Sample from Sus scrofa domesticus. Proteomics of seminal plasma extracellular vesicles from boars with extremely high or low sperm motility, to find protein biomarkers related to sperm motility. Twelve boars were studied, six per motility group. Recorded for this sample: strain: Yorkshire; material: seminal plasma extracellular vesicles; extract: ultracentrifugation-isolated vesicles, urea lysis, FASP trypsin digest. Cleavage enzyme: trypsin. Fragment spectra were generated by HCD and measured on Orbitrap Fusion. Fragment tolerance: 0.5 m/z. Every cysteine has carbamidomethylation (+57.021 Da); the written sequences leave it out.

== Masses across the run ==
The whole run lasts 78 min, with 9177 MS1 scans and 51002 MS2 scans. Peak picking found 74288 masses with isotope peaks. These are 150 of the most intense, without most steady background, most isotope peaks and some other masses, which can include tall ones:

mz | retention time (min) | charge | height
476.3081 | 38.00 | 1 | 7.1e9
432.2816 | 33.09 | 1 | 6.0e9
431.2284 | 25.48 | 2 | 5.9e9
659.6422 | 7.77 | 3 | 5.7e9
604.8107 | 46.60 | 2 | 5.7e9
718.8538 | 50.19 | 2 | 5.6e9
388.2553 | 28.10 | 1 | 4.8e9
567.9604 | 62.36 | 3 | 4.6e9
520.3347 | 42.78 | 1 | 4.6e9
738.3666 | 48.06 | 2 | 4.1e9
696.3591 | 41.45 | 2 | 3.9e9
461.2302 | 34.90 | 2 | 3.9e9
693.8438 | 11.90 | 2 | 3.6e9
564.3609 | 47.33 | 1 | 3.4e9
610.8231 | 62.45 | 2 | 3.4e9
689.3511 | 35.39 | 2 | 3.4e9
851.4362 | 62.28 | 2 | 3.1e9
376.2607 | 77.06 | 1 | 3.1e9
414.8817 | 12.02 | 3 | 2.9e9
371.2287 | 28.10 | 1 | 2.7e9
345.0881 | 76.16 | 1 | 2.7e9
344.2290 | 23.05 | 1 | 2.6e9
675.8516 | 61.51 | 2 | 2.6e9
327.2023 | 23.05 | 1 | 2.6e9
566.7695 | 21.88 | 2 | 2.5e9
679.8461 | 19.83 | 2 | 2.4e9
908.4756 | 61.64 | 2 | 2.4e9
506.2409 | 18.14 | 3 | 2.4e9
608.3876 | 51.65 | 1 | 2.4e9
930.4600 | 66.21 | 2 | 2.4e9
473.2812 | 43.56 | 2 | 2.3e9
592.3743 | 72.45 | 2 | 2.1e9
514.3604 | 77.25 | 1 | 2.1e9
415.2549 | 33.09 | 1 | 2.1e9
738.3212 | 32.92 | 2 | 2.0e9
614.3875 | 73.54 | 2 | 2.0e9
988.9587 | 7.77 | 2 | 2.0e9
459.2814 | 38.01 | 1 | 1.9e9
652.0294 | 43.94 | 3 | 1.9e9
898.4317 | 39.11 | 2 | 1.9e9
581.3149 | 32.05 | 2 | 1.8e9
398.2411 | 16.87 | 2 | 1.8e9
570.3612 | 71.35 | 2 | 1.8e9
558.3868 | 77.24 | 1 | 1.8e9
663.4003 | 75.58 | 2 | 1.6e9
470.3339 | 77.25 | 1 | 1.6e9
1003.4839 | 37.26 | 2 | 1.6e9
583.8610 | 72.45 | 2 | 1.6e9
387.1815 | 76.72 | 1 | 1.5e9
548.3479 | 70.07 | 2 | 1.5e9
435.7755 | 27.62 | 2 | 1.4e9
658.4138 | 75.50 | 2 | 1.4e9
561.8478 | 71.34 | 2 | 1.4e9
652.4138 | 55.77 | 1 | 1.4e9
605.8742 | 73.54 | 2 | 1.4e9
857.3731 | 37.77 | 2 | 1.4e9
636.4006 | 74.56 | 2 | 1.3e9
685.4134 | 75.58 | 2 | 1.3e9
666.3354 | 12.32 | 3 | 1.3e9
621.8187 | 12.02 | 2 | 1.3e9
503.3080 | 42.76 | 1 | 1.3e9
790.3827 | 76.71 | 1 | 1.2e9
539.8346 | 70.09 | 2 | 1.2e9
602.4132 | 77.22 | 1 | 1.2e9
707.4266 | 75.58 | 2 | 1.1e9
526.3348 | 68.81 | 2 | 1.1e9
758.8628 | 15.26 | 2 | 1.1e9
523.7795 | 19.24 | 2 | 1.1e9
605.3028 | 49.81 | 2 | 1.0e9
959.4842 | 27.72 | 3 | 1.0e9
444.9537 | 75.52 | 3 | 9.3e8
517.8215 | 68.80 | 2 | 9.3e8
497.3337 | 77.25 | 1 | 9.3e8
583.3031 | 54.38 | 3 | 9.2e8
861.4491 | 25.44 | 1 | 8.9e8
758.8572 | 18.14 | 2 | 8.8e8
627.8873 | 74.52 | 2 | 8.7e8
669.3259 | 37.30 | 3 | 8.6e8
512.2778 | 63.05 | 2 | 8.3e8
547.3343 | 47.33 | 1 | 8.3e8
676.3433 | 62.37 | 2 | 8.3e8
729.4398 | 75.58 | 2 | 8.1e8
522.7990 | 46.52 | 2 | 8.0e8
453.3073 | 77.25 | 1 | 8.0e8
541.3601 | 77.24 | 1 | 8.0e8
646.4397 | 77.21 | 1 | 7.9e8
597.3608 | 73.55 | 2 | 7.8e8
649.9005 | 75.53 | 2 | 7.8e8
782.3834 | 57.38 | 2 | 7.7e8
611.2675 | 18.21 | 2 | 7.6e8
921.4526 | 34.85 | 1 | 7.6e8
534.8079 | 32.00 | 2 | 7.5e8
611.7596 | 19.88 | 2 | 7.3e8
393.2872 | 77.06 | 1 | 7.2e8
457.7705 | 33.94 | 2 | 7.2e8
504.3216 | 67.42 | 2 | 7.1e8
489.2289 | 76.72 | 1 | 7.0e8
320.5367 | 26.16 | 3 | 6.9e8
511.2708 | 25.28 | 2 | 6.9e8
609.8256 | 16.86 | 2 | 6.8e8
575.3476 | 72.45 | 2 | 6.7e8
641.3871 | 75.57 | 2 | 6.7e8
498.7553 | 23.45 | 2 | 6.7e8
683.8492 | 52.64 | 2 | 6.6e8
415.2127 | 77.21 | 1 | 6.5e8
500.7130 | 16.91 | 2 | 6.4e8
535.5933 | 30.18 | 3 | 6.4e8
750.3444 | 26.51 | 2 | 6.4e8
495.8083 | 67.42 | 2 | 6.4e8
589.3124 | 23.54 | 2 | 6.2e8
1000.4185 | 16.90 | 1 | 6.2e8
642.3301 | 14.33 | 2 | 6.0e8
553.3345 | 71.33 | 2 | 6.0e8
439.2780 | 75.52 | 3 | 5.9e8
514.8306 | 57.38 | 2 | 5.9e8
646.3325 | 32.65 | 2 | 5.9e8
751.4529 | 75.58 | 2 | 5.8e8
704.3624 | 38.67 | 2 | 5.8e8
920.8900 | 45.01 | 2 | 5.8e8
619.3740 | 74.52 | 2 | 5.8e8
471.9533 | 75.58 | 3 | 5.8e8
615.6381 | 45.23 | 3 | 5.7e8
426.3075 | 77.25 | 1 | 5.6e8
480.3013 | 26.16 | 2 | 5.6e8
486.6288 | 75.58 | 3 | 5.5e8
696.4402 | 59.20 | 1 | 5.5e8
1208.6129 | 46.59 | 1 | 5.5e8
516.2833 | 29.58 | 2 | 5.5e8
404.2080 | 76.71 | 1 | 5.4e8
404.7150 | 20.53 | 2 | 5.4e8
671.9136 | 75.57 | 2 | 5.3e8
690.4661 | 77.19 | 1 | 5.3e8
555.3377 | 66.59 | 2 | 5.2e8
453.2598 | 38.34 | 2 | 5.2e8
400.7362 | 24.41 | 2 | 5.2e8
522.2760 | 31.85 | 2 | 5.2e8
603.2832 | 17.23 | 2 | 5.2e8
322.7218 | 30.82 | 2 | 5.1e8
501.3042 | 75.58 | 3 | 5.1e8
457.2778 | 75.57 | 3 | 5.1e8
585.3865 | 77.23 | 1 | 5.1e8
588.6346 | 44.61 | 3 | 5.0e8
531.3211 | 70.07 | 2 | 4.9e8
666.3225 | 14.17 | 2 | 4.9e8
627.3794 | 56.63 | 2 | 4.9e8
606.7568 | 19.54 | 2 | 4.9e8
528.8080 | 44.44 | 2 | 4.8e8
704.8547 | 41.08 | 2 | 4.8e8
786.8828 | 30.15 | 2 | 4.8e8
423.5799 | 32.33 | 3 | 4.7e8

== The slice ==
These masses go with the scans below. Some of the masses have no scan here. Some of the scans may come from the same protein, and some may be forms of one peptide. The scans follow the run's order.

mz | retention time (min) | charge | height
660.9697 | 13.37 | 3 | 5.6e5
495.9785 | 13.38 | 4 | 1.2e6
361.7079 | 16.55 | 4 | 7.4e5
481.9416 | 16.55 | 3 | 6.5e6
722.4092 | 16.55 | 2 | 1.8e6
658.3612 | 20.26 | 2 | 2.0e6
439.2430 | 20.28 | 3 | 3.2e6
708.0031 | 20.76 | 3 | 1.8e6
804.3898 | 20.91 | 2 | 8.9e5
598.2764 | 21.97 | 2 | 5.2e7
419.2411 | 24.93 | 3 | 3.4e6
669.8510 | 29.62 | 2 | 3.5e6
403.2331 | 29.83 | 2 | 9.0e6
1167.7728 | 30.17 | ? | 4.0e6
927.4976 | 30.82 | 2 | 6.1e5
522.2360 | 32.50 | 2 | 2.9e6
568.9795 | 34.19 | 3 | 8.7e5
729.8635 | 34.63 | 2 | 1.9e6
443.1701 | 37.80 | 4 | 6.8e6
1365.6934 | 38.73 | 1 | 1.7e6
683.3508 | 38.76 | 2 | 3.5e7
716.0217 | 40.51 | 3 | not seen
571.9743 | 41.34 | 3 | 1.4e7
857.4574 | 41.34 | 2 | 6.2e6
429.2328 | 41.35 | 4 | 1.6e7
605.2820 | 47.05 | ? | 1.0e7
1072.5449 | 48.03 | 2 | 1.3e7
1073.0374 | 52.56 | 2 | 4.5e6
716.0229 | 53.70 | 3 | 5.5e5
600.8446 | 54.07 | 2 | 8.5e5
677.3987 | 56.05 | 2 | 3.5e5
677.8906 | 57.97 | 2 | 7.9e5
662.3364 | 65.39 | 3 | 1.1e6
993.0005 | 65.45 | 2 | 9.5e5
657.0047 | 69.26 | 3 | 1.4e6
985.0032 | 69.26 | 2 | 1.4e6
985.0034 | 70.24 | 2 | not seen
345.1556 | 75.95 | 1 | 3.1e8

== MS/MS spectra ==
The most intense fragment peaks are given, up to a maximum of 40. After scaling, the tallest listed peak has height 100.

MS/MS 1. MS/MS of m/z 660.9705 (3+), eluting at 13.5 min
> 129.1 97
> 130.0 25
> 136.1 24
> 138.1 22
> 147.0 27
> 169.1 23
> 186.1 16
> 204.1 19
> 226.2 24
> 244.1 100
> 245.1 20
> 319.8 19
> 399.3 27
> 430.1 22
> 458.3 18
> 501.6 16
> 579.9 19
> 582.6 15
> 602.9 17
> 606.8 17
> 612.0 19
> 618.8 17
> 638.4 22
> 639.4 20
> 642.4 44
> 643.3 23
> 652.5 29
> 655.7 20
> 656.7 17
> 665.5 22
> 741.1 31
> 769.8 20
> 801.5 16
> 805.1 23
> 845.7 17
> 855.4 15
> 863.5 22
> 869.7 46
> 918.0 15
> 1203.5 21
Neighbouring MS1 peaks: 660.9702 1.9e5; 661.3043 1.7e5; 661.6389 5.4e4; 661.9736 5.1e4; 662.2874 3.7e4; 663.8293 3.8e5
Labelled peaks:
ion	m/z
y1+	147.0
y2+	244.1
y4+	430.1
y6+	642.4
y13++	741.1
y14++	769.8
b6+	638.4
b6++	319.8
b7+	801.5
b16++	869.7
y1-H2O+	129.1
y2-H2O+	226.2
y15++ or b15++	805.1
b17++ or y17-H2O++	918.0
imm Y	136.1
y6+ isotope	643.3
First choice: KEDAGHYLCGAHPDGEPK
Confidence: almost certain

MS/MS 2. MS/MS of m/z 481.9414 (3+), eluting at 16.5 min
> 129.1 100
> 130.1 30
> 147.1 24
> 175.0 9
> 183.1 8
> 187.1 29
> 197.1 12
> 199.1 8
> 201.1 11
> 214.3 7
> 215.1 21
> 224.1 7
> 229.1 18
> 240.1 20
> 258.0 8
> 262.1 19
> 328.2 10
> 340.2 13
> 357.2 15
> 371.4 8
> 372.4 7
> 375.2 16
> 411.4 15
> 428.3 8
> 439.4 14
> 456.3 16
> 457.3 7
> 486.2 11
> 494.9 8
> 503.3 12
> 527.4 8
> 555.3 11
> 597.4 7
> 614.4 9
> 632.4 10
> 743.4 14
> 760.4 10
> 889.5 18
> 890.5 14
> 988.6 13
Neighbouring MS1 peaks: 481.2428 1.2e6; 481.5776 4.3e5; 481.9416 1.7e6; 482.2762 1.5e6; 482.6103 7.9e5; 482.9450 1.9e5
Labelled peaks:
ion	m/z
y1+	147.1
y2+	262.1
y3+	375.2
y4+	503.3
y5+	632.4
y6+	760.4
y7+	889.5
y8+	988.6
y8++	494.9
b4+	456.3
b5+	555.3
y1-H2O+	129.1
y5-H2O+	614.4
y6-NH3+	743.4
b2-H2O+	224.1
b3-NH3+	340.2
a2+	214.3
a4+	428.3
a5+	527.4
y11+++ or b4-NH3+	439.4
First choice: KLN[Deamidated]VVEQEKIDK
Confidence: almost certain

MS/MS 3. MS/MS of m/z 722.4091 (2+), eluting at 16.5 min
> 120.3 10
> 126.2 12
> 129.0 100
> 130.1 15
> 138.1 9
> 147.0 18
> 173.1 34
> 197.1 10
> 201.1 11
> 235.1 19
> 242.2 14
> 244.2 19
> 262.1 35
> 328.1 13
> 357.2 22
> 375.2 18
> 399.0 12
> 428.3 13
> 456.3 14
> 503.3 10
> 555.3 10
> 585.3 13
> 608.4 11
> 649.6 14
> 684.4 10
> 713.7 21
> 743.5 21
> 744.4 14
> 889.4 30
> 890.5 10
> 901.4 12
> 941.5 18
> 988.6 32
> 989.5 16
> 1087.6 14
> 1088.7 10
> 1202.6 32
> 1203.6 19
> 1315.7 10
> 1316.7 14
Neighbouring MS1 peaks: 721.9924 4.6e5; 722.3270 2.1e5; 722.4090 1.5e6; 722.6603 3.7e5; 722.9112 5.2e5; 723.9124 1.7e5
The same neutral mass as scan 2, in a different charge state and at about the same time. Recurring here: scan 2's b4+, b5+, y1+, y2+, y3+, y4+, y7+ and y8+.
Labelled peaks:
ion	m/z
y1+	147.0
y2+	262.1
y3+	375.2
y4+	503.3
y7+	889.4
y8+	988.6
y9+	1087.6
y10+	1202.6
y11+	1315.7
b2+	242.2
b3+	357.2
b4+	456.3
b5+	555.3
b6+	684.4
b8+	941.5
y1-H2O+	129.0
y2-H2O+	244.2
a4+	428.3
b11++ or y11-H2O++	649.6
precursor-H2O++	713.7
y7+ isotope	890.5
y8+ isotope	989.5
y9+ isotope	1088.7
y10+ isotope	1203.6
First choice: KLN[Deamidated]VVEQEKIDK
Confidence: almost certain

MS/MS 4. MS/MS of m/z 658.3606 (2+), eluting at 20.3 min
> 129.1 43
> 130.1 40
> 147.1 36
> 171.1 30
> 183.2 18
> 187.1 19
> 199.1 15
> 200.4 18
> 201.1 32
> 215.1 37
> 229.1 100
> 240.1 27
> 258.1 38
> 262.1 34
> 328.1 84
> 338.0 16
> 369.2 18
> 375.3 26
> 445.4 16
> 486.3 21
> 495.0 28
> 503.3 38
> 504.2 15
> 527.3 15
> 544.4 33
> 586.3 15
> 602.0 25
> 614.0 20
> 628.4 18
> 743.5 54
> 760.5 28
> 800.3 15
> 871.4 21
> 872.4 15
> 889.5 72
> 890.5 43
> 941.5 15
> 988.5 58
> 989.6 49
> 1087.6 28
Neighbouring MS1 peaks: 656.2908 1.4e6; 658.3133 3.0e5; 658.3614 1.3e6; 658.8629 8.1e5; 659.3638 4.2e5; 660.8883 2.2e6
Against scan 2, this peptide measures about 128.10 Da lighter. Shared peaks include scan 2's y1+, y2+, y3+, y4+, y6+, y7+, y8+ and y8++. Moved by the same mass: scan 2's b4+ to 328.1 (b3+ here).
Labelled peaks:
ion	m/z
y1+	147.1
y2+	262.1
y3+	375.3
y4+	503.3
y6+	760.5
y7+	889.5
y7++	445.4
y8+	988.5
y8++	495.0
y9+	1087.6
y9++	544.4
y10++	602.0
b2+	229.1
b3+	328.1
b8+	941.5
y1-H2O+	129.1
y4-NH3+	486.3
y7-H2O+	871.4
a2+	201.1
y4+ isotope	504.2
y7+ isotope	890.5
First choice: LN[Deamidated]VVEQEKIDK
Confidence: almost certain

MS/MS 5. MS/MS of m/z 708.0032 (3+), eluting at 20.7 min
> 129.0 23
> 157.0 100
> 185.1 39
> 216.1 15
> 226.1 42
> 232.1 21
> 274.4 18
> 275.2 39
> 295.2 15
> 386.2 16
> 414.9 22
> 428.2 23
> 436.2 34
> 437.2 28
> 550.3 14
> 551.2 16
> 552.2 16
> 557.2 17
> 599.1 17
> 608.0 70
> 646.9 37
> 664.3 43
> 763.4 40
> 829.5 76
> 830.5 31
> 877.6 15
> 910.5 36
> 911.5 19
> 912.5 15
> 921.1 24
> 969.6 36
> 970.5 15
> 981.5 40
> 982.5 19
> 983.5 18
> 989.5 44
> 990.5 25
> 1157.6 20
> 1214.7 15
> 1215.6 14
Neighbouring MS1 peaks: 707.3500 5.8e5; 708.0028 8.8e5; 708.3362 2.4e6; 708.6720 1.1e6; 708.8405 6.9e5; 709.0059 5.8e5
Labelled peaks:
ion	m/z
y2+	275.2
y4+	550.3
y5+	664.3
y6+	763.4
y7+	910.5
y8+	981.5
y10++	599.1
y15++	877.6
y16++	921.1
y17++	969.6
y17+++	646.9
b2+	185.1
a2+	157.0
y7+ isotope	911.5
y8+ isotope	982.5
First choice: ALPSQDEGQSQAFVNCDKK
Confidence: almost certain

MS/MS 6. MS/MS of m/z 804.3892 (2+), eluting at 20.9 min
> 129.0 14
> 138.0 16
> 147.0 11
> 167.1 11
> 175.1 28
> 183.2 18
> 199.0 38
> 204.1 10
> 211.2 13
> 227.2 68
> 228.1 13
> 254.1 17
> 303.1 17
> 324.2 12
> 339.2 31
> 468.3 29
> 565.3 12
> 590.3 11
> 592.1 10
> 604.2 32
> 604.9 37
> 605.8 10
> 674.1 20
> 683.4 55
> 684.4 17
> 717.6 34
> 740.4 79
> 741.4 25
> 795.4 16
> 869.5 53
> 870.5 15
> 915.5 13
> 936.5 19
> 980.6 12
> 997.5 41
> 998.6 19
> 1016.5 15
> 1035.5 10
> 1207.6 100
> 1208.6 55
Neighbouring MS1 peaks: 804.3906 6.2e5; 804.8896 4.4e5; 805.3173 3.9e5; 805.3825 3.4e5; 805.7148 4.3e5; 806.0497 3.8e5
Labelled peaks:
ion	m/z
y3+	303.1
y7+	683.4
y8+	740.4
y9+	869.5
y10+	997.5
y12+	1207.6
y12++	604.2
y14++	717.6
b3-H2O+	254.1
a2+	147.0
b2+ or y1+	175.1
precursor-H2O++	795.4
y7+ isotope	684.4
y8+ isotope	741.4
y9+ isotope	870.5
y10+ isotope	998.6
y12+ isotope	1208.6
First choice: SSPEPLQEGPGPEGAR
Confidence: highly likely

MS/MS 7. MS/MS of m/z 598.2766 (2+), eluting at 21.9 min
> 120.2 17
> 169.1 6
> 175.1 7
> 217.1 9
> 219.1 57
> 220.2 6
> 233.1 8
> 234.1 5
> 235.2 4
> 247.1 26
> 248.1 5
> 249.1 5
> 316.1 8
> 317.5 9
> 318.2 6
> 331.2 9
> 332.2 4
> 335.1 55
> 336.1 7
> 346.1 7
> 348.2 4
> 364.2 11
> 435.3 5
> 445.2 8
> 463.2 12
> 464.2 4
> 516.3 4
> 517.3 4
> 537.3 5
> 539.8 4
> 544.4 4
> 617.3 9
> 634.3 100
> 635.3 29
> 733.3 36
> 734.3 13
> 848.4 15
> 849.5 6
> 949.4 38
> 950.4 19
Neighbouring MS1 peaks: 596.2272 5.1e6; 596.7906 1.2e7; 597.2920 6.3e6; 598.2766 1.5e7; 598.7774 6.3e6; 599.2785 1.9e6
Labelled peaks:
ion	m/z
y1+	175.1
y2+	335.1
y4+	537.3
y5+	634.3
y5++	317.5
y6+	733.3
y7+	848.4
y8+	949.4
b2+	247.1
b3+	348.2
b4+	463.2
y5-NH3+	617.3
y9-H2O++	539.8
b3-NH3+	331.2
b4-H2O+	445.2
b5-H2O+	544.4
a2+	219.1
a4+	435.3
imm F	120.2
b4+ isotope	464.2
y5+ isotope	635.3
y6+ isotope	734.3
y7+ isotope	849.5
y8+ isotope	950.4
First choice: VFTDVPSDCR
Confidence: almost certain

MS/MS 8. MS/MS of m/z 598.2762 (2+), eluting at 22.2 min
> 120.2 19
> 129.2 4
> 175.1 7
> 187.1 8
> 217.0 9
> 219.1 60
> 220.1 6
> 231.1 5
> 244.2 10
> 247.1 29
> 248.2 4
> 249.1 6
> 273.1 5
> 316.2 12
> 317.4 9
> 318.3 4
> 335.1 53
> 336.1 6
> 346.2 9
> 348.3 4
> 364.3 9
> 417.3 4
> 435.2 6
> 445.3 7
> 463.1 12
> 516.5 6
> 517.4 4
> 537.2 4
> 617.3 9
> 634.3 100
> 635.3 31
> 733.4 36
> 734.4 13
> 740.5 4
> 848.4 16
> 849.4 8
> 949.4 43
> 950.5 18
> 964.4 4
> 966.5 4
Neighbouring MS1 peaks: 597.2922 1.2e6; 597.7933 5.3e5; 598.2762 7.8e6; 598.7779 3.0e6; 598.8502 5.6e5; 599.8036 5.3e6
Same precursor as scan 7 and at about the same time. Recurring here: that scan's b4+, y1+, y2+, y4+, y5+, y6+, y7+ and y8+.
Labelled peaks:
ion	m/z
y1+	175.1
y2+	335.1
y4+	537.2
y5+	634.3
y6+	733.4
y7+	848.4
y8+	949.4
b2+	247.1
b3+	348.3
b4+	463.1
y5-NH3+	617.3
b4-H2O+	445.3
a2+	219.1
a4+	435.2
imm F	120.2
y5+ isotope	635.3
y6+ isotope	734.4
y7+ isotope	849.4
y8+ isotope	950.5
First choice: VFTDVPSDCR
Confidence: almost certain

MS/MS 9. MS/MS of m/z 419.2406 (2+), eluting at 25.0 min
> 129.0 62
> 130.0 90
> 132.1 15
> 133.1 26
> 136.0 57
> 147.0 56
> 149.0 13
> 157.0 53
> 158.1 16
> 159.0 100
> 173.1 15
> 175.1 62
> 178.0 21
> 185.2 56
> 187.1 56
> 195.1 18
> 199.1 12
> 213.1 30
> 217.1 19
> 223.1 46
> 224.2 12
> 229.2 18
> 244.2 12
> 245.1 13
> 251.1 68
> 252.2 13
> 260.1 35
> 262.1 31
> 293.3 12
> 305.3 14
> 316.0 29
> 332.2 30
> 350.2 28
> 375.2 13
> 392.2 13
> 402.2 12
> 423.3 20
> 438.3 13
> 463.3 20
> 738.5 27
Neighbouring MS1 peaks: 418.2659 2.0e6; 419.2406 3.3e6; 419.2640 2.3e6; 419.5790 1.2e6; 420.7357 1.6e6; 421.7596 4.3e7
Labelled peaks:
ion	m/z
y1+	147.0
y2+	260.1
y3+	423.3
y6+	738.5
b2+	187.1
y1-H2O+	129.0
a2+	159.0
imm Y	136.0
First choice: VSVEYLK
Confidence: more likely than not

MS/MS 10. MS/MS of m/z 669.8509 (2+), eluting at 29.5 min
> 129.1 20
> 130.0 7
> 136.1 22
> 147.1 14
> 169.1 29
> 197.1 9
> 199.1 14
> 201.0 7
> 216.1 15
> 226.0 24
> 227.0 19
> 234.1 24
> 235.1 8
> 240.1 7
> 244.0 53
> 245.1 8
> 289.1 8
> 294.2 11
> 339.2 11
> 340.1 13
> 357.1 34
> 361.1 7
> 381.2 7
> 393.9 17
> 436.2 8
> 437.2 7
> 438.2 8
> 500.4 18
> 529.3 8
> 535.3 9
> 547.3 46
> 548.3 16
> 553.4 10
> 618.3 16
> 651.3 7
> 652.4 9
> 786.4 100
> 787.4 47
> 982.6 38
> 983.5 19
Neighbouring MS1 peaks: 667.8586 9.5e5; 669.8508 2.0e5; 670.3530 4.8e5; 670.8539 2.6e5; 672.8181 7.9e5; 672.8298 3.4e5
Labelled peaks:
ion	m/z
y1+	147.1
y2+	234.1
y5+	547.3
y6+	618.3
y8+	786.4
y8++	393.9
y10+	982.6
b2+	244.0
b3+	357.1
b5+	553.4
y1-H2O+	129.1
y5-H2O+	529.3
b2-H2O+	226.0
b3-H2O+	339.2
b3-NH3+	340.1
b4-H2O+	436.2
b5-H2O+	535.3
a2+	216.1
y8+ isotope	787.4
y10+ isotope	983.5
First choice: QDLPVPAAPSESK
Confidence: almost certain

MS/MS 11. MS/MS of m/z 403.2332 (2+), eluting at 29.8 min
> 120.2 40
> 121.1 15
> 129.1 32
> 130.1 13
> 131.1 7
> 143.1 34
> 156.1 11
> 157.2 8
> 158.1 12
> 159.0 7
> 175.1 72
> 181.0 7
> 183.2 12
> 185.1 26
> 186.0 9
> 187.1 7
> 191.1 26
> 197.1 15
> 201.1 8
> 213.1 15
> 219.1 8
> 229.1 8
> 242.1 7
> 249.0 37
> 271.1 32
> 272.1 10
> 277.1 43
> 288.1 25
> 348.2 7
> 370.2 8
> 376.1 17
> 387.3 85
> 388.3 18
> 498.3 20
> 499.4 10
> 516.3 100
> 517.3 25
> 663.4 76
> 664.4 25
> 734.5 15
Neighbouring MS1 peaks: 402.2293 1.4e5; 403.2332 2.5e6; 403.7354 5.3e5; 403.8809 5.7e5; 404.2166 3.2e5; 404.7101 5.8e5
Labelled peaks:
ion	m/z
y1+	175.1
y2+	288.1
y3+	387.3
y4+	516.3
y5+	663.4
y6+	734.5
b2+	143.1
y1-NH3+	158.1
y2-NH3+	271.1
y3-NH3+	370.2
y4-H2O+	498.3
imm F	120.2
y3+ isotope	388.3
y4+ isotope	517.3
y5+ isotope	664.4
First choice: AAFEVIR
Confidence: almost certain

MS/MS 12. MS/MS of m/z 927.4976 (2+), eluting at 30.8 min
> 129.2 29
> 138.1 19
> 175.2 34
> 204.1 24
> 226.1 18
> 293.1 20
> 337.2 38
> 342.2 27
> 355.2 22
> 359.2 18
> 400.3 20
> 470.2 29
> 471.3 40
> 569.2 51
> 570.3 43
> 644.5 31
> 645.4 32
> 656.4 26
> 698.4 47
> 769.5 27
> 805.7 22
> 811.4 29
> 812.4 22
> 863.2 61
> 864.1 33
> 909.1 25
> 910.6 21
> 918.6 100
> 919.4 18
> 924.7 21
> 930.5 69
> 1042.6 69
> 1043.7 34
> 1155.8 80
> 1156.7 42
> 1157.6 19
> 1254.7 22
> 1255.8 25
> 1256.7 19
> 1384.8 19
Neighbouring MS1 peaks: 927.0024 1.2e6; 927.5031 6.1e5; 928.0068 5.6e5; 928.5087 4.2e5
Labelled peaks:
ion	m/z
y3+	400.3
y7+	930.5
y9+	1156.7
y10+	1255.8
y11+	1384.8
b2+	226.1
b3+	355.2
b4+	470.2
b6+	698.4
b7+	811.4
b8+	924.7
y1-H2O+	129.2
b3-H2O+	337.2
precursor-H2O++	918.6
y9+ isotope	1157.6
y10+ isotope	1256.7
First choice: KPEDEVLICIQQ[Deamidated]RPK
Confidence: about even
Also possible: KPEDEVLICIQ[Deamidated]QRPK [less likely]
Positional isomers that this scan does not fully resolve.

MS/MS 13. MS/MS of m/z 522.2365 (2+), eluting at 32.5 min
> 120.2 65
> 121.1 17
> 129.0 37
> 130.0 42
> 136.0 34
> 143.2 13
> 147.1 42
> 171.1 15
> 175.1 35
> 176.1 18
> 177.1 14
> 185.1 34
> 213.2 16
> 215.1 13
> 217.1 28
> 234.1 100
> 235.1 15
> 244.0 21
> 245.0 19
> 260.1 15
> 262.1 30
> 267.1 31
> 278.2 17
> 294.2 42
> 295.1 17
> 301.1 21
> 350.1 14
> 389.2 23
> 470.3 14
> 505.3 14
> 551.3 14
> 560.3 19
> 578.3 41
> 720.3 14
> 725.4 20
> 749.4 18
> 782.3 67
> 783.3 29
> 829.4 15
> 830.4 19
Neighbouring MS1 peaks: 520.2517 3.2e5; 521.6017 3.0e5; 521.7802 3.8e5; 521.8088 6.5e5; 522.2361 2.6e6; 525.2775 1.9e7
Labelled peaks:
ion	m/z
y1+	147.1
y2+	278.2
y5+	578.3
y6+	725.4
y7+	782.3
b2+	262.1
y1-H2O+	129.0
y1-NH3+	130.0
y2-H2O+	260.1
y3-NH3+	389.2
y5-H2O+	560.3
b2-H2O+	244.0
b3-H2O+	301.1
b5-H2O+	505.3
a2+	234.1
imm F	120.2
y7+ isotope	783.3
First choice: NFGFGDQMK
Confidence: almost certain

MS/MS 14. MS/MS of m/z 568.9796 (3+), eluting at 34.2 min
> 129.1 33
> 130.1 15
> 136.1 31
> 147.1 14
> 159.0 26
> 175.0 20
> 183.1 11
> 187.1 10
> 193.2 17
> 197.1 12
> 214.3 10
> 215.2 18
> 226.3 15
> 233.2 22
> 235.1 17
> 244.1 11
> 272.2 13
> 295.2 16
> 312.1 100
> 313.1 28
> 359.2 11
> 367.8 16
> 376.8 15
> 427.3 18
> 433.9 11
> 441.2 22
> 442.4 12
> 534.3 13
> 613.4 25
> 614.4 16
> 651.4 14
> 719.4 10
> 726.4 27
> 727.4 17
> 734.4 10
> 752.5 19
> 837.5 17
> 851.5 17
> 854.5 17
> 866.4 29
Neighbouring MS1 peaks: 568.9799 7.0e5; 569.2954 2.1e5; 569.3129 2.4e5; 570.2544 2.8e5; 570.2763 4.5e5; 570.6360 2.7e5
Labelled peaks:
ion	m/z
y1+	175.0
y2+	312.1
y3+	427.3
y3++	214.3
y4+	613.4
y5+	726.4
y6+	854.5
b2+	226.3
b4+	441.2
b6+	651.4
b7+	752.5
b7++	376.8
b8+	851.5
y6-NH3+	837.5
b7-H2O++	367.8
b3-H2O+ or y2-NH3+	295.2
imm W	159.0
First choice: KPSQPITVQIWN[Deamidated]HR
Confidence: almost certain

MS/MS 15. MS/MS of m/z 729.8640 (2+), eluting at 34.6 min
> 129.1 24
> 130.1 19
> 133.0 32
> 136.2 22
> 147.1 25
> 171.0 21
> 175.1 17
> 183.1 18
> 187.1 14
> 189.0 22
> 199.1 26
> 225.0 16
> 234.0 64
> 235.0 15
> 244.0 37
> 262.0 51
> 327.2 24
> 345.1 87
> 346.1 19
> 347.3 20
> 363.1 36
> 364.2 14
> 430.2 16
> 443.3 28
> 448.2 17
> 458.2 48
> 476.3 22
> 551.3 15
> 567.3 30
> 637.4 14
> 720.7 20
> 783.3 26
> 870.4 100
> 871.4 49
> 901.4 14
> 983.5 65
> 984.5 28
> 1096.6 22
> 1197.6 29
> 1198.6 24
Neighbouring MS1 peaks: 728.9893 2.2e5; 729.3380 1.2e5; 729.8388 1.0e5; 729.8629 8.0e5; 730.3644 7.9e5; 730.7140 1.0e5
Labelled peaks:
ion	m/z
y1+	147.1
y3+	347.3
y5+	567.3
y7+	783.3
y8+	870.4
y9+	983.5
y10+	1096.6
y11+	1197.6
b2+	262.0
b3+	363.1
b4+	476.3
y1-H2O+	129.1
b2-H2O+	244.0
b3-H2O+	345.1
b4-H2O+	458.2
a1+	133.0
a4+	448.2
a2+ or y2+	234.0
precursor-H2O++	720.7
imm Y	136.2
y8+ isotope	871.4
y9+ isotope	984.5
y11+ isotope	1198.6
First choice: CTTLISSEGYISK
Confidence: almost certain

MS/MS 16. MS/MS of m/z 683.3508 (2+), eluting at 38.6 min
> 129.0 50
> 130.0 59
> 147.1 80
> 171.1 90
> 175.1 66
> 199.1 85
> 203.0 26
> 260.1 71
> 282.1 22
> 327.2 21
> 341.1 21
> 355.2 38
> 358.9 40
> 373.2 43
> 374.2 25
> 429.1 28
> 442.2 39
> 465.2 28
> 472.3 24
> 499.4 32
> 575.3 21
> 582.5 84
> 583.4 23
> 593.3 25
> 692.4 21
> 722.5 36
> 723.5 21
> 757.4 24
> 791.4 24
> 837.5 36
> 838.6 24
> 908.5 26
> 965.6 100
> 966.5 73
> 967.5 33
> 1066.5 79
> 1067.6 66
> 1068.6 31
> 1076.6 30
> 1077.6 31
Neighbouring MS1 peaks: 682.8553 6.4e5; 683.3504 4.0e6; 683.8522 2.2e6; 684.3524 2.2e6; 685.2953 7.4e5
Labelled peaks:
ion	m/z
y1+	147.1
y2+	260.1
y3+	373.2
y4+	472.3
y6+	722.5
y7+	837.5
y8+	908.5
y9+	965.6
y10+	1066.5
y11++	582.5
b2+	203.0
y1-H2O+	129.0
y3-H2O+	355.2
b3-H2O+	282.1
a2+	175.1
y6+ isotope	723.5
y7+ isotope	838.6
y9+ isotope	966.5
y10+ isotope	1067.6
First choice: DSPTGADSYVIIK
Confidence: almost certain

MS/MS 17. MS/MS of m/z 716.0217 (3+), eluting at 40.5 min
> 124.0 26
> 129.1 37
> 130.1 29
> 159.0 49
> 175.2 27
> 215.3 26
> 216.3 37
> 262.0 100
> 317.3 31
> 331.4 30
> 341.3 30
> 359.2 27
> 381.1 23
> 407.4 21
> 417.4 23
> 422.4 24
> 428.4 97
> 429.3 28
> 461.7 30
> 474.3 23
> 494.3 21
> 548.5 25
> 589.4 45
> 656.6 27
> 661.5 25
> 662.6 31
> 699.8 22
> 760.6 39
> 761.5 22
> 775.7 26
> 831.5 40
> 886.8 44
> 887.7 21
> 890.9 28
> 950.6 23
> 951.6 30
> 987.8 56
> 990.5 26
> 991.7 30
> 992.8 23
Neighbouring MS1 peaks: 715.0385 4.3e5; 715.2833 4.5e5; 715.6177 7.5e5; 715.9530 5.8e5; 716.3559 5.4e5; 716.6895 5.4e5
Labelled peaks:
ion	m/z
y1+	175.2
y3+	331.4
y4+	428.4
y6+	656.6
y8+	886.8
y9+	987.8
y9++	494.3
b4++	216.3
b8+	831.5
y4+ isotope	429.3
y8+ isotope	887.7
First choice: KACADATLSQITN[Deamidated]N[Deamidated]IDPVGR
Confidence: highly likely

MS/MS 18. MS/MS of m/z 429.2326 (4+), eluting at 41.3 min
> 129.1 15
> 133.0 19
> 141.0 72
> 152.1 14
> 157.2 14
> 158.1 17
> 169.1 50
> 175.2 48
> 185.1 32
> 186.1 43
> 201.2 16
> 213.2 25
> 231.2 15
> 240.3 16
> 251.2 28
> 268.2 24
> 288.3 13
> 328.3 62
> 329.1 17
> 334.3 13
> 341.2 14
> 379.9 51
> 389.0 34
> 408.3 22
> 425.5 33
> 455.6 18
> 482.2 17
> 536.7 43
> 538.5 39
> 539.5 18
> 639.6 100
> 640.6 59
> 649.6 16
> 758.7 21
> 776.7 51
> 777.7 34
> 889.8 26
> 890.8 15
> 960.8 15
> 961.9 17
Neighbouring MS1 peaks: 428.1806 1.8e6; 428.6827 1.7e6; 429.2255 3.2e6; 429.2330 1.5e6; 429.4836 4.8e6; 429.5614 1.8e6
Labelled peaks:
ion	m/z
y1+	175.2
y2+	288.3
y3+	425.5
y3++	213.2
y5+	639.6
y6+	776.7
y6++	389.0
y7+	889.8
y8+	960.8
b2+	186.1
y1-H2O+	157.2
y3-NH3+	408.3
y6-H2O+	758.7
a2+ or y1-NH3+	158.1
y4+ or b10++	538.5
y7+ isotope	890.8
First choice: ANPDDLQALHTLHLR
Confidence: almost certain

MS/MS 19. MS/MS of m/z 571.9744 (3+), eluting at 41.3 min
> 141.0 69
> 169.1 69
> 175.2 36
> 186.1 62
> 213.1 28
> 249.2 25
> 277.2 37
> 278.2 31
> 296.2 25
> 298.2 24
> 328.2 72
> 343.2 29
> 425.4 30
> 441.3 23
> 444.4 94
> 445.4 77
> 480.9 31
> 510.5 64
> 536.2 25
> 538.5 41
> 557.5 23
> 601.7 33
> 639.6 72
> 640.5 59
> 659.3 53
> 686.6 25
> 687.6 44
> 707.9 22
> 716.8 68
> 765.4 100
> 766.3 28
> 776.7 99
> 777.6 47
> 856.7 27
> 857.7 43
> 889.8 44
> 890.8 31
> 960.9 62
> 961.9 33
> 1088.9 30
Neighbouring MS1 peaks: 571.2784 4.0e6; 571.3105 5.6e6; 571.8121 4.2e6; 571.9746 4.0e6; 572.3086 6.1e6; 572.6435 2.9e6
Same neutral mass as scan 18, in a different charge state and at about the same time. Recurring here: scan 18's b2+, y1+, y3+, y5+, y6+, y7+ and y8+.
Labelled peaks:
ion	m/z
y1+	175.2
y3+	425.4
y4+	538.5
y5+	639.6
y6+	776.7
y7+	889.8
y8+	960.9
y8++	480.9
y9+	1088.9
y10++	601.7
y11++	659.3
y12++	716.8
y13++	765.4
y13+++	510.5
b2+	186.1
y9-H2O++	536.2
y12-H2O++ or y12-NH3++	707.9
y6+ isotope	777.6
y7+ isotope	890.8
y8+ isotope	961.9
First choice: ANPDDLQALHTLHLR
Confidence: almost certain

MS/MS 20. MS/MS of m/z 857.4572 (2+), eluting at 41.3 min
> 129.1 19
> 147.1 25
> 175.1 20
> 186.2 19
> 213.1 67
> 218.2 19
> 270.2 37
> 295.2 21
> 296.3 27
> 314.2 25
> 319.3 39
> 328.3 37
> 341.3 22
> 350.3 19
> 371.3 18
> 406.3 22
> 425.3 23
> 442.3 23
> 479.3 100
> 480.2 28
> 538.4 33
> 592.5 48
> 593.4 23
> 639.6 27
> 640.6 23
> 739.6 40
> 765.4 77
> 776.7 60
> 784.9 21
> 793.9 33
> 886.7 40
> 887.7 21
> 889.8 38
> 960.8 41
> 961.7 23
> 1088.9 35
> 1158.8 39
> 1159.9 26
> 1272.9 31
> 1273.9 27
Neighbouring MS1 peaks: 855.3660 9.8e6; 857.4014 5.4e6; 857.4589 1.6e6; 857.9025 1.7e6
The same neutral mass as scan 18, in a different charge state and at about the same time. Shared peaks include that scan's b2+, y1+, y3+, y5+, y6+, y7+ and y8+.
Labelled peaks:
ion	m/z
y1+	175.1
y3+	425.3
y4+	538.4
y5+	639.6
y6+	776.7
y7+	889.8
y8+	960.8
y9+	1088.9
y13++	765.4
b2+	186.2
b11-H2O+	1158.8
y8+ isotope	961.7
b11-H2O+ isotope	1159.9
First choice: ANPDDLQALHTLHLR
Confidence: almost certain

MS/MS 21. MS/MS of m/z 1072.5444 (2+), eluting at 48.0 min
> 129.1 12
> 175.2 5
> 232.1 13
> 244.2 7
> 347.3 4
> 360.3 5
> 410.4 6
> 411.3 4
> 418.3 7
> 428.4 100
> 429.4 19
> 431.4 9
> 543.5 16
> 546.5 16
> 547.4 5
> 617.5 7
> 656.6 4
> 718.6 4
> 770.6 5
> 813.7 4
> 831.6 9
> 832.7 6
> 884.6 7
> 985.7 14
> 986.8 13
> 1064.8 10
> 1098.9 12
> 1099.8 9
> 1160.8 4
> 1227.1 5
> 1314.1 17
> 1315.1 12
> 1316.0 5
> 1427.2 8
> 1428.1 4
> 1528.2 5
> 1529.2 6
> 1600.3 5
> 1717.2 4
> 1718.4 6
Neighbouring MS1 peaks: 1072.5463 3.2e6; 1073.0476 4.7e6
Compared with scan 17, the neutral mass is about 1.97 Da lighter. The peaks in common include scan 17's b8+, y1+, y4+ and y6+.
Labelled peaks:
ion	m/z
y1+	175.2
y2+	232.1
y4+	428.4
y5+	543.5
y6+	656.6
y7+	770.6
y8+	884.6
y9+	985.7
y10+	1098.9
y11+	1227.1
y12+	1314.1
y13+	1427.2
y14+	1528.2
b3+	360.3
b4+	431.4
b5+	546.5
b6+	617.5
b7+	718.6
b8+	831.6
b16+	1717.2
y4-H2O+	410.4
b8-H2O+	813.7
y4+ isotope	429.4
b5+ isotope	547.4
b8+ isotope	832.7
y10+ isotope	1099.8
y12+ isotope	1315.1
y13+ isotope	1428.1
y14+ isotope	1529.2
First choice: KACADATLSQITNNIDPVGR
Confidence: almost certain

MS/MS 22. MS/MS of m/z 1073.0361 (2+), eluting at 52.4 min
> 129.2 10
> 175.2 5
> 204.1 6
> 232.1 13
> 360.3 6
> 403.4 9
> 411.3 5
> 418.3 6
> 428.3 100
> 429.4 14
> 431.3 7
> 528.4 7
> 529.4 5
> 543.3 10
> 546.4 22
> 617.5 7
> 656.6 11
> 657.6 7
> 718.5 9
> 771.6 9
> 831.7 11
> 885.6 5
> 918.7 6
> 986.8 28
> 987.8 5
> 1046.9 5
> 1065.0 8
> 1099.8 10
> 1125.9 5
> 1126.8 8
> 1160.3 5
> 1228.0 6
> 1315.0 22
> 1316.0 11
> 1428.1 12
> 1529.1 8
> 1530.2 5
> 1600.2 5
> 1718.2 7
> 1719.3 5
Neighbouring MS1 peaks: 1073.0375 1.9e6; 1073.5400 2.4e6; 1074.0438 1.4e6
Against scan 17, the neutral mass is about 0.99 Da lighter. Recurring here: scan 17's b8+, y1+, y4+ and y6+.
Labelled peaks:
ion	m/z
y1+	175.2
y2+	232.1
y4+	428.3
y5+	543.3
y6+	656.6
y7+	771.6
y8+	885.6
y9+	986.8
y10+	1099.8
y11+	1228.0
y12+	1315.0
y13+	1428.1
y14+	1529.1
y15+	1600.2
b3+	360.3
b4+	431.3
b5+	546.4
b6+	617.5
b7+	718.5
b8+	831.7
b9+	918.7
b10+	1046.9
b16+	1718.2
y4-NH3+	411.3
b5-H2O+	528.4
a4+	403.4
y4+ isotope	429.4
y9+ isotope	987.8
y12+ isotope	1316.0
y14+ isotope	1530.2
b16+ isotope	1719.3
First choice: KACADATLSQITNN[Deamidated]IDPVGR
Confidence: more likely than not
Also possible: KACADATLSQITN[Deamidated]NIDPVGR [less likely]
Positional isomers that this scan does not fully resolve.

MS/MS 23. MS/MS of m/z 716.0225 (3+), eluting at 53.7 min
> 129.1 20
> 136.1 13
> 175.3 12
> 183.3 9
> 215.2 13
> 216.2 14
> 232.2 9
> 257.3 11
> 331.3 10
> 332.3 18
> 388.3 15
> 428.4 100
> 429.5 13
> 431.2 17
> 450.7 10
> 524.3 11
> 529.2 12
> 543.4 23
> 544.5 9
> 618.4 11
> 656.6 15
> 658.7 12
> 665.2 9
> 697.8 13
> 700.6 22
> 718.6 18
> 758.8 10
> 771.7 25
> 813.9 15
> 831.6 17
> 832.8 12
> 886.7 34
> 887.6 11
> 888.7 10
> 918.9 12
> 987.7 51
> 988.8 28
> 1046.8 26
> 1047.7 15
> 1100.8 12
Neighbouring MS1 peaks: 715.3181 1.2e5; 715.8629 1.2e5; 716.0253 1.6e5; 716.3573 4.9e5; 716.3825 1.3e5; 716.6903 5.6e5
The same precursor as scan 17, but 13 min later. Shared peaks include scan 17's b8+, y1+, y4+, y6+, y8+ and y9+.
Labelled peaks:
ion	m/z
y1+	175.3
y4+	428.4
y5+	543.4
y6+	656.6
y7+	771.7
y8+	886.7
y9+	987.7
y10+	1100.8
y12++	658.7
b7+	718.6
b8+	831.6
b10+	1046.8
b7-H2O+	700.6
a3+	332.3
y4+ isotope	429.5
y5+ isotope	544.5
y8+ isotope	887.6
y9+ isotope	988.8
b10+ isotope	1047.7
First choice: KACADATLSQITN[Deamidated]N[Deamidated]IDPVGR
Confidence: almost certain

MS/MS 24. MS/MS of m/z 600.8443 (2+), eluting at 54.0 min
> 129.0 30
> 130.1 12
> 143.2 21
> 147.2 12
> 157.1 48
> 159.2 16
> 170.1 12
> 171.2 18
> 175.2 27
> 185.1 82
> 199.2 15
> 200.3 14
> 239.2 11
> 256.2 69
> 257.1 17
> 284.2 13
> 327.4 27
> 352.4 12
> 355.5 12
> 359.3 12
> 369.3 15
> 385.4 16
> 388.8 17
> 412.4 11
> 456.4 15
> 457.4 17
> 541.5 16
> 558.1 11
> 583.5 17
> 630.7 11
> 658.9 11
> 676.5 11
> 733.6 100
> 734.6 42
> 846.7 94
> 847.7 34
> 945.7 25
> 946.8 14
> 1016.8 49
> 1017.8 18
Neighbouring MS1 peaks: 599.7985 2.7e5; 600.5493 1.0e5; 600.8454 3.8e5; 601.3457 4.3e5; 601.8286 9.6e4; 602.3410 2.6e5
Labelled peaks:
ion	m/z
y1+	175.2
y5+	676.5
y6+	733.6
y7+	846.7
y8+	945.7
y9+	1016.8
b2+	185.1
b3+	256.2
b4+	355.5
a4+	327.4
a2+ or y1-H2O+	157.1
y6+ isotope	734.6
y7+ isotope	847.7
y8+ isotope	946.8
y9+ isotope	1017.8
First choice: ALAVLGCEVLR
Confidence: highly likely

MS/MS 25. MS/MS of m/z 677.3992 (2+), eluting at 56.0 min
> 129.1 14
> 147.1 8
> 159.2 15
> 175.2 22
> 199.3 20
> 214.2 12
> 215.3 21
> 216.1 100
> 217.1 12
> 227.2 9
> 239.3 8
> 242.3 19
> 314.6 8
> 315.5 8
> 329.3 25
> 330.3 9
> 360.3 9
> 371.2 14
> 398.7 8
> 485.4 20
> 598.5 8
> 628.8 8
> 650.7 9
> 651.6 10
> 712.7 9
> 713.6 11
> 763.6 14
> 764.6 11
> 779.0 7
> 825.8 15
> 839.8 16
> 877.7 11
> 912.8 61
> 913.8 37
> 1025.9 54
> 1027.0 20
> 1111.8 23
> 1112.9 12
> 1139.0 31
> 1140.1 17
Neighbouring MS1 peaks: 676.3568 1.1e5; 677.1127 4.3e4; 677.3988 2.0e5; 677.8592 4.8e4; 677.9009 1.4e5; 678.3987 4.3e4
Labelled peaks:
ion	m/z
y1+	175.2
y3+	371.2
y4+	485.4
y5+	598.5
y6+	712.7
y7+	825.8
y8+	912.8
y9+	1025.9
y10+	1139.0
b2+	216.1
b3+	329.3
b2-NH3+	199.3
y8+ isotope	913.8
y9+ isotope	1027.0
y10+ isotope	1140.1
First choice: SQIISLNLNPVR
Confidence: almost certain

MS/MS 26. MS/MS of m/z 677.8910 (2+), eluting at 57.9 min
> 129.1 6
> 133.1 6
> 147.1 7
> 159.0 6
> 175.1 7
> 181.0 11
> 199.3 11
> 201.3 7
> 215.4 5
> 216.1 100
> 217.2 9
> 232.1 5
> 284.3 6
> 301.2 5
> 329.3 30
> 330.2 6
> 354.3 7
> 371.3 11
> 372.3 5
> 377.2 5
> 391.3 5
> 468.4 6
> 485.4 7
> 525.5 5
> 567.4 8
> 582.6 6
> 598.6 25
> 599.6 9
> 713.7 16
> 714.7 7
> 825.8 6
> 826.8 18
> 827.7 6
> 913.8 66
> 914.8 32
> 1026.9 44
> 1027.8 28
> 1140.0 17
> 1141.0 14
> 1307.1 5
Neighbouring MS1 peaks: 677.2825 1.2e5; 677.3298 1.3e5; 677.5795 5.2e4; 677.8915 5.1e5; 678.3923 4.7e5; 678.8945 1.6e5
Relative to scan 25, the neutral mass is about 0.98 Da heavier. Shared peaks include that scan's b2+, b3+, y1+, y3+, y4+ and y5+.
Labelled peaks:
ion	m/z
y1+	175.1
y3+	371.3
y4+	485.4
y5+	598.6
y6+	713.7
y7+	826.8
y8+	913.8
y9+	1026.9
y10+	1140.0
b2+	216.1
b3+	329.3
y3-NH3+	354.3
y4-NH3+	468.4
b2-NH3+	199.3
a3+	301.2
y5+ isotope	599.6
y6+ isotope	714.7
y7+ isotope	827.7
y8+ isotope	914.8
y9+ isotope	1027.8
y10+ isotope	1141.0
First choice: SQIISLN[Deamidated]LNPVR
Confidence: highly likely

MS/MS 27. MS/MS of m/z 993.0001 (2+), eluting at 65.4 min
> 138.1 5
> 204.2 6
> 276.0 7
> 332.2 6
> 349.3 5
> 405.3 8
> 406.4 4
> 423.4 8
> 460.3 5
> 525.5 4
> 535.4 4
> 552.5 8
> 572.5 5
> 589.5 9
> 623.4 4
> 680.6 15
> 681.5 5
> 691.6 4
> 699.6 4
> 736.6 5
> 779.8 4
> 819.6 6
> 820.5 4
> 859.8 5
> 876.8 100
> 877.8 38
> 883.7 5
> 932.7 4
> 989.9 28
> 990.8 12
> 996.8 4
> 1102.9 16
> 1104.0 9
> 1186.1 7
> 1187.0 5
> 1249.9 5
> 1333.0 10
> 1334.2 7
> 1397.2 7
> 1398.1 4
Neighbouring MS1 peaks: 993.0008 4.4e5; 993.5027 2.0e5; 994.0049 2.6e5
Labelled peaks:
ion	m/z
y3+	423.4
y4+	552.5
y5+	623.4
y6+	680.6
y7+	779.8
y8+	876.8
y9+	989.9
y10+	1102.9
y11+	1249.9
b3+	332.2
b4+	460.3
b5+	589.5
b6+	736.6
b7+	883.7
b8+	996.8
y4-NH3+	535.4
y8-NH3+	859.8
b5-NH3+	572.5
y6+ isotope	681.5
y8+ isotope	877.8
y9+ isotope	990.8
y10+ isotope	1104.0
First choice: LAM[Oxidation]QEFM[Oxidation]ILPVGAETFR
Confidence: almost certain

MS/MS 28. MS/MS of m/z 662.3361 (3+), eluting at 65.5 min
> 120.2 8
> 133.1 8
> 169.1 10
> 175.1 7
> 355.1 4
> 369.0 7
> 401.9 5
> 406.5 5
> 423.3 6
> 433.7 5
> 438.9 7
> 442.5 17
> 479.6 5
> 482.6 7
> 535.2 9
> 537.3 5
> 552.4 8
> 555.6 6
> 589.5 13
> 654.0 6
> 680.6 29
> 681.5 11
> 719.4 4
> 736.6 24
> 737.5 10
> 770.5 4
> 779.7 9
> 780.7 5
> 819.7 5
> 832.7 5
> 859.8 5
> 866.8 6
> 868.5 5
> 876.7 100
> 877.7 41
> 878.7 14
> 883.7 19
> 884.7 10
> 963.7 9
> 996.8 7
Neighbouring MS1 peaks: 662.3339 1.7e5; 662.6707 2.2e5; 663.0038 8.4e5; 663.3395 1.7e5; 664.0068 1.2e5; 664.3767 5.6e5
The same neutral mass as scan 27, at another charge and at about the same time. The peaks in common include that scan's b5+, b6+, b7+, b8+, y3+, y6+, y7+ and y8+.
Labelled peaks:
ion	m/z
y3+	423.3
y6+	680.6
y7+	779.7
y8+	876.7
y8++	438.9
b5+	589.5
b6+	736.6
b7+	883.7
b8+	996.8
b9++	555.6
b15++	832.7
y3-NH3+	406.5
y8-NH3+	859.8
b4-H2O+ or b7++	442.5
imm F	120.2
y6+ isotope	681.5
b6+ isotope	737.5
y7+ isotope	780.7
y8+ isotope	877.7
b7+ isotope	884.7
First choice: LAM[Oxidation]QEFM[Oxidation]ILPVGAETFR
Confidence: almost certain

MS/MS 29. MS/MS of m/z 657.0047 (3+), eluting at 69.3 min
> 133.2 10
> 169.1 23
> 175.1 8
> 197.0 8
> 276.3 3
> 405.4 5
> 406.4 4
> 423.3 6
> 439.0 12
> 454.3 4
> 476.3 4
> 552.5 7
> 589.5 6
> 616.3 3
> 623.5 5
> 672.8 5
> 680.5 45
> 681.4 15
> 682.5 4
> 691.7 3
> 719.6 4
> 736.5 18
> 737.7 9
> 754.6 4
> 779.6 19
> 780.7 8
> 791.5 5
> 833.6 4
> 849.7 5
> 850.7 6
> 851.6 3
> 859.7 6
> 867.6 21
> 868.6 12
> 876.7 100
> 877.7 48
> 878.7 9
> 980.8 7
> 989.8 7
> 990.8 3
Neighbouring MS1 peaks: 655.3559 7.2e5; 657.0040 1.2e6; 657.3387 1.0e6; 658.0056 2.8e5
Compared with scan 27, the neutral mass is about 15.99 Da lighter. The peaks in common include that scan's b6+, y3+, y4+, y5+, y6+, y7+, y8+ and y9+. Shifted by that mass: scan 27's b7+ to 867.6, b8+ to 980.8.
Labelled peaks:
ion	m/z
y3+	423.3
y4+	552.5
y5+	623.5
y6+	680.5
y7+	779.6
y8+	876.7
y8++	439.0
y9+	989.8
b5+	589.5
b6+	736.5
b7+	867.6
b8+	980.8
y3-H2O+	405.4
y6+ isotope	681.4
b6+ isotope	737.7
y7+ isotope	780.7
b7+ isotope	868.6
y8+ isotope	877.7
y9+ isotope	990.8
First choice: LAM[Oxidation]QEFMILPVGAETFR
Confidence: almost certain

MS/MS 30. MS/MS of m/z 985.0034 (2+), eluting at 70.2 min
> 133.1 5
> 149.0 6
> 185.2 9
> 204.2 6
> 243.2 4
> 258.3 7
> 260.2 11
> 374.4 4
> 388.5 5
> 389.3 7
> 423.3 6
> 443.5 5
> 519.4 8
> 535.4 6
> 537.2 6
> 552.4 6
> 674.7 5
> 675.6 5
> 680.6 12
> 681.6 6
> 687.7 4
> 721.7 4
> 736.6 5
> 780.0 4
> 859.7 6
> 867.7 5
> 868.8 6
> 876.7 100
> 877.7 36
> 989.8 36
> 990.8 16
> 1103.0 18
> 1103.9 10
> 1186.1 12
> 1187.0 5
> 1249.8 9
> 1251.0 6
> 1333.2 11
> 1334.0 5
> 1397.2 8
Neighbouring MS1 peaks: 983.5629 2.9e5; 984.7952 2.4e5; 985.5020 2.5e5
The same neutral mass as scan 29, at another charge. A modification may sit on another residue here, which would move the fragments between the two sites. Recurring here: scan 29's b7+, y3+, y4+, y6+, y8+ and y9+.
Labelled peaks:
ion	m/z
y3+	423.3
y4+	552.4
y6+	680.6
y8+	876.7
y9+	989.8
y10+	1103.0
y11+	1249.8
b2+	185.2
b7+	867.7
y4-NH3+	535.4
y8-NH3+	859.7
y6+ isotope	681.6
y8+ isotope	877.7
y9+ isotope	990.8
y10+ isotope	1103.9
First choice: LAMQEFM[Oxidation]ILPVGAETFR
Confidence: more likely than not
Also possible: LAM[Oxidation]QEFMILPVGAETFR [less likely]
Positional isomers that this scan does not fully resolve.

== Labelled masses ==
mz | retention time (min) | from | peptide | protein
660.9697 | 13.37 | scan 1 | KEDAGHYLCGAHPDGEPK | Polymeric immunoglobulin receptor (Q9N2H7)
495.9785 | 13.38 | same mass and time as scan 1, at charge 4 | KEDAGHYLCGAHPDGEPK | Polymeric immunoglobulin receptor (Q9N2H7)
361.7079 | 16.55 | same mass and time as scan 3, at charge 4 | KLN[Deamidated]VVEQEKIDK | ENO1
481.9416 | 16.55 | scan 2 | KLN[Deamidated]VVEQEKIDK | ENO1
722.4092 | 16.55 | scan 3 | KLN[Deamidated]VVEQEKIDK | ENO1
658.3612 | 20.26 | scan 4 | LN[Deamidated]VVEQEKIDK | ENO1
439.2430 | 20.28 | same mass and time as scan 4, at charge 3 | LN[Deamidated]VVEQEKIDK | ENO1
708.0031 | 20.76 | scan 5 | ALPSQDEGQSQAFVNCDKK | Polymeric immunoglobulin receptor (Q9N2H7)
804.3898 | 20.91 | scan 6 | SSPEPLQEGPGPEGAR | Coronin (A0A8D0PFH0)
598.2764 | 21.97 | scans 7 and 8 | VFTDVPSDCR | CAPN5
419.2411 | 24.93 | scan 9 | VSVEYLK (uncertain) | SLC13A2, if the peptide is right
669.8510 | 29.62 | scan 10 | QDLPVPAAPSESK | SLC13A2
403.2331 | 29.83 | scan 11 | AAFEVIR | SLC13A2
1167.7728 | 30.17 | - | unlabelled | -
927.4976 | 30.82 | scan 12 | KPEDEVLICIQQ[Deamidated]RPK (site uncertain) | CAPN5
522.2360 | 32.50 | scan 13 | NFGFGDQMK | SLC13A2
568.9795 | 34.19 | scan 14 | KPSQPITVQIWN[Deamidated]HR | CAPN5
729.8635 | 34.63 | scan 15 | CTTLISSEGYISK | Polymeric immunoglobulin receptor (Q9N2H7)
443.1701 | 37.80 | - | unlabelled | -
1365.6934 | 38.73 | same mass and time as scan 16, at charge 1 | DSPTGADSYVIIK | CAPN5
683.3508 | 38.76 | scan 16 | DSPTGADSYVIIK | CAPN5
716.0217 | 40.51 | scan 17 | KACADATLSQITN[Deamidated]N[Deamidated]IDPVGR | GNB1
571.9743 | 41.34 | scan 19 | ANPDDLQALHTLHLR | CAPN5
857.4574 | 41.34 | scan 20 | ANPDDLQALHTLHLR | CAPN5
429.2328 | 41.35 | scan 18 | ANPDDLQALHTLHLR | CAPN5
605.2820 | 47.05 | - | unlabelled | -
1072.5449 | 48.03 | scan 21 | KACADATLSQITNNIDPVGR | GNB1
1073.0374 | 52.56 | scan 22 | KACADATLSQITNN[Deamidated]IDPVGR (site uncertain) | GNB1
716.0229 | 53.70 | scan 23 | KACADATLSQITN[Deamidated]N[Deamidated]IDPVGR | GNB1
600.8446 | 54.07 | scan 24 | ALAVLGCEVLR | Coronin (A0A8D0PFH0)
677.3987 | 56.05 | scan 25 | SQIISLNLNPVR | Polymeric immunoglobulin receptor (Q9N2H7)
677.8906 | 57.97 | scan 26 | SQIISLN[Deamidated]LNPVR | Polymeric immunoglobulin receptor (Q9N2H7)
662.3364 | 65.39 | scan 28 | LAM[Oxidation]QEFM[Oxidation]ILPVGAETFR | ENO1
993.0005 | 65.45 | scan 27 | LAM[Oxidation]QEFM[Oxidation]ILPVGAETFR | ENO1
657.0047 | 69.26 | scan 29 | LAM[Oxidation]QEFMILPVGAETFR | ENO1
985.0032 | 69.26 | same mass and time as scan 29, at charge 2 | LAM[Oxidation]QEFMILPVGAETFR | ENO1
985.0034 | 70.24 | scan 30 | LAMQEFM[Oxidation]ILPVGAETFR (site uncertain) | ENO1
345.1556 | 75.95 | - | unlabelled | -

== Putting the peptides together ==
- Scans 1, 5, 15, 25 and 26: 4 peptides of Polymeric immunoglobulin receptor (Q9N2H7). These scans cover residues 64-76, 312-329 and 500-530 of its 758 residues.
- Scans 2, 3, 4, 27, 28, 29 and 30: 3 peptides of phosphopyruvate hydratase (ENO1, A0A0B8RSY9). These scans cover residues 81-92 and 163-179 of its 434 residues.
- Scans 6 and 24: 2 peptides of Coronin (A0A8D0PFH0). These scans cover residues 320-330 and 667-682 of its 963 residues.
- Scans 7, 8, 12, 14, 16, 18, 19 and 20: 5 peptides of Calpain-5 (CAPN5, A0A8D1G913). These scans cover residues 448-462, 539-548, 583-595, 624-637 and 651-665 of its 692 residues.
- Scans 10, 11 and 13: 3 peptides of Solute carrier family 13 member 2 (SLC13A2, A0A8D1LC84). These scans cover residues 206-218, 308-316 and 321-327 of its 602 residues. Scan 9 may belong here too.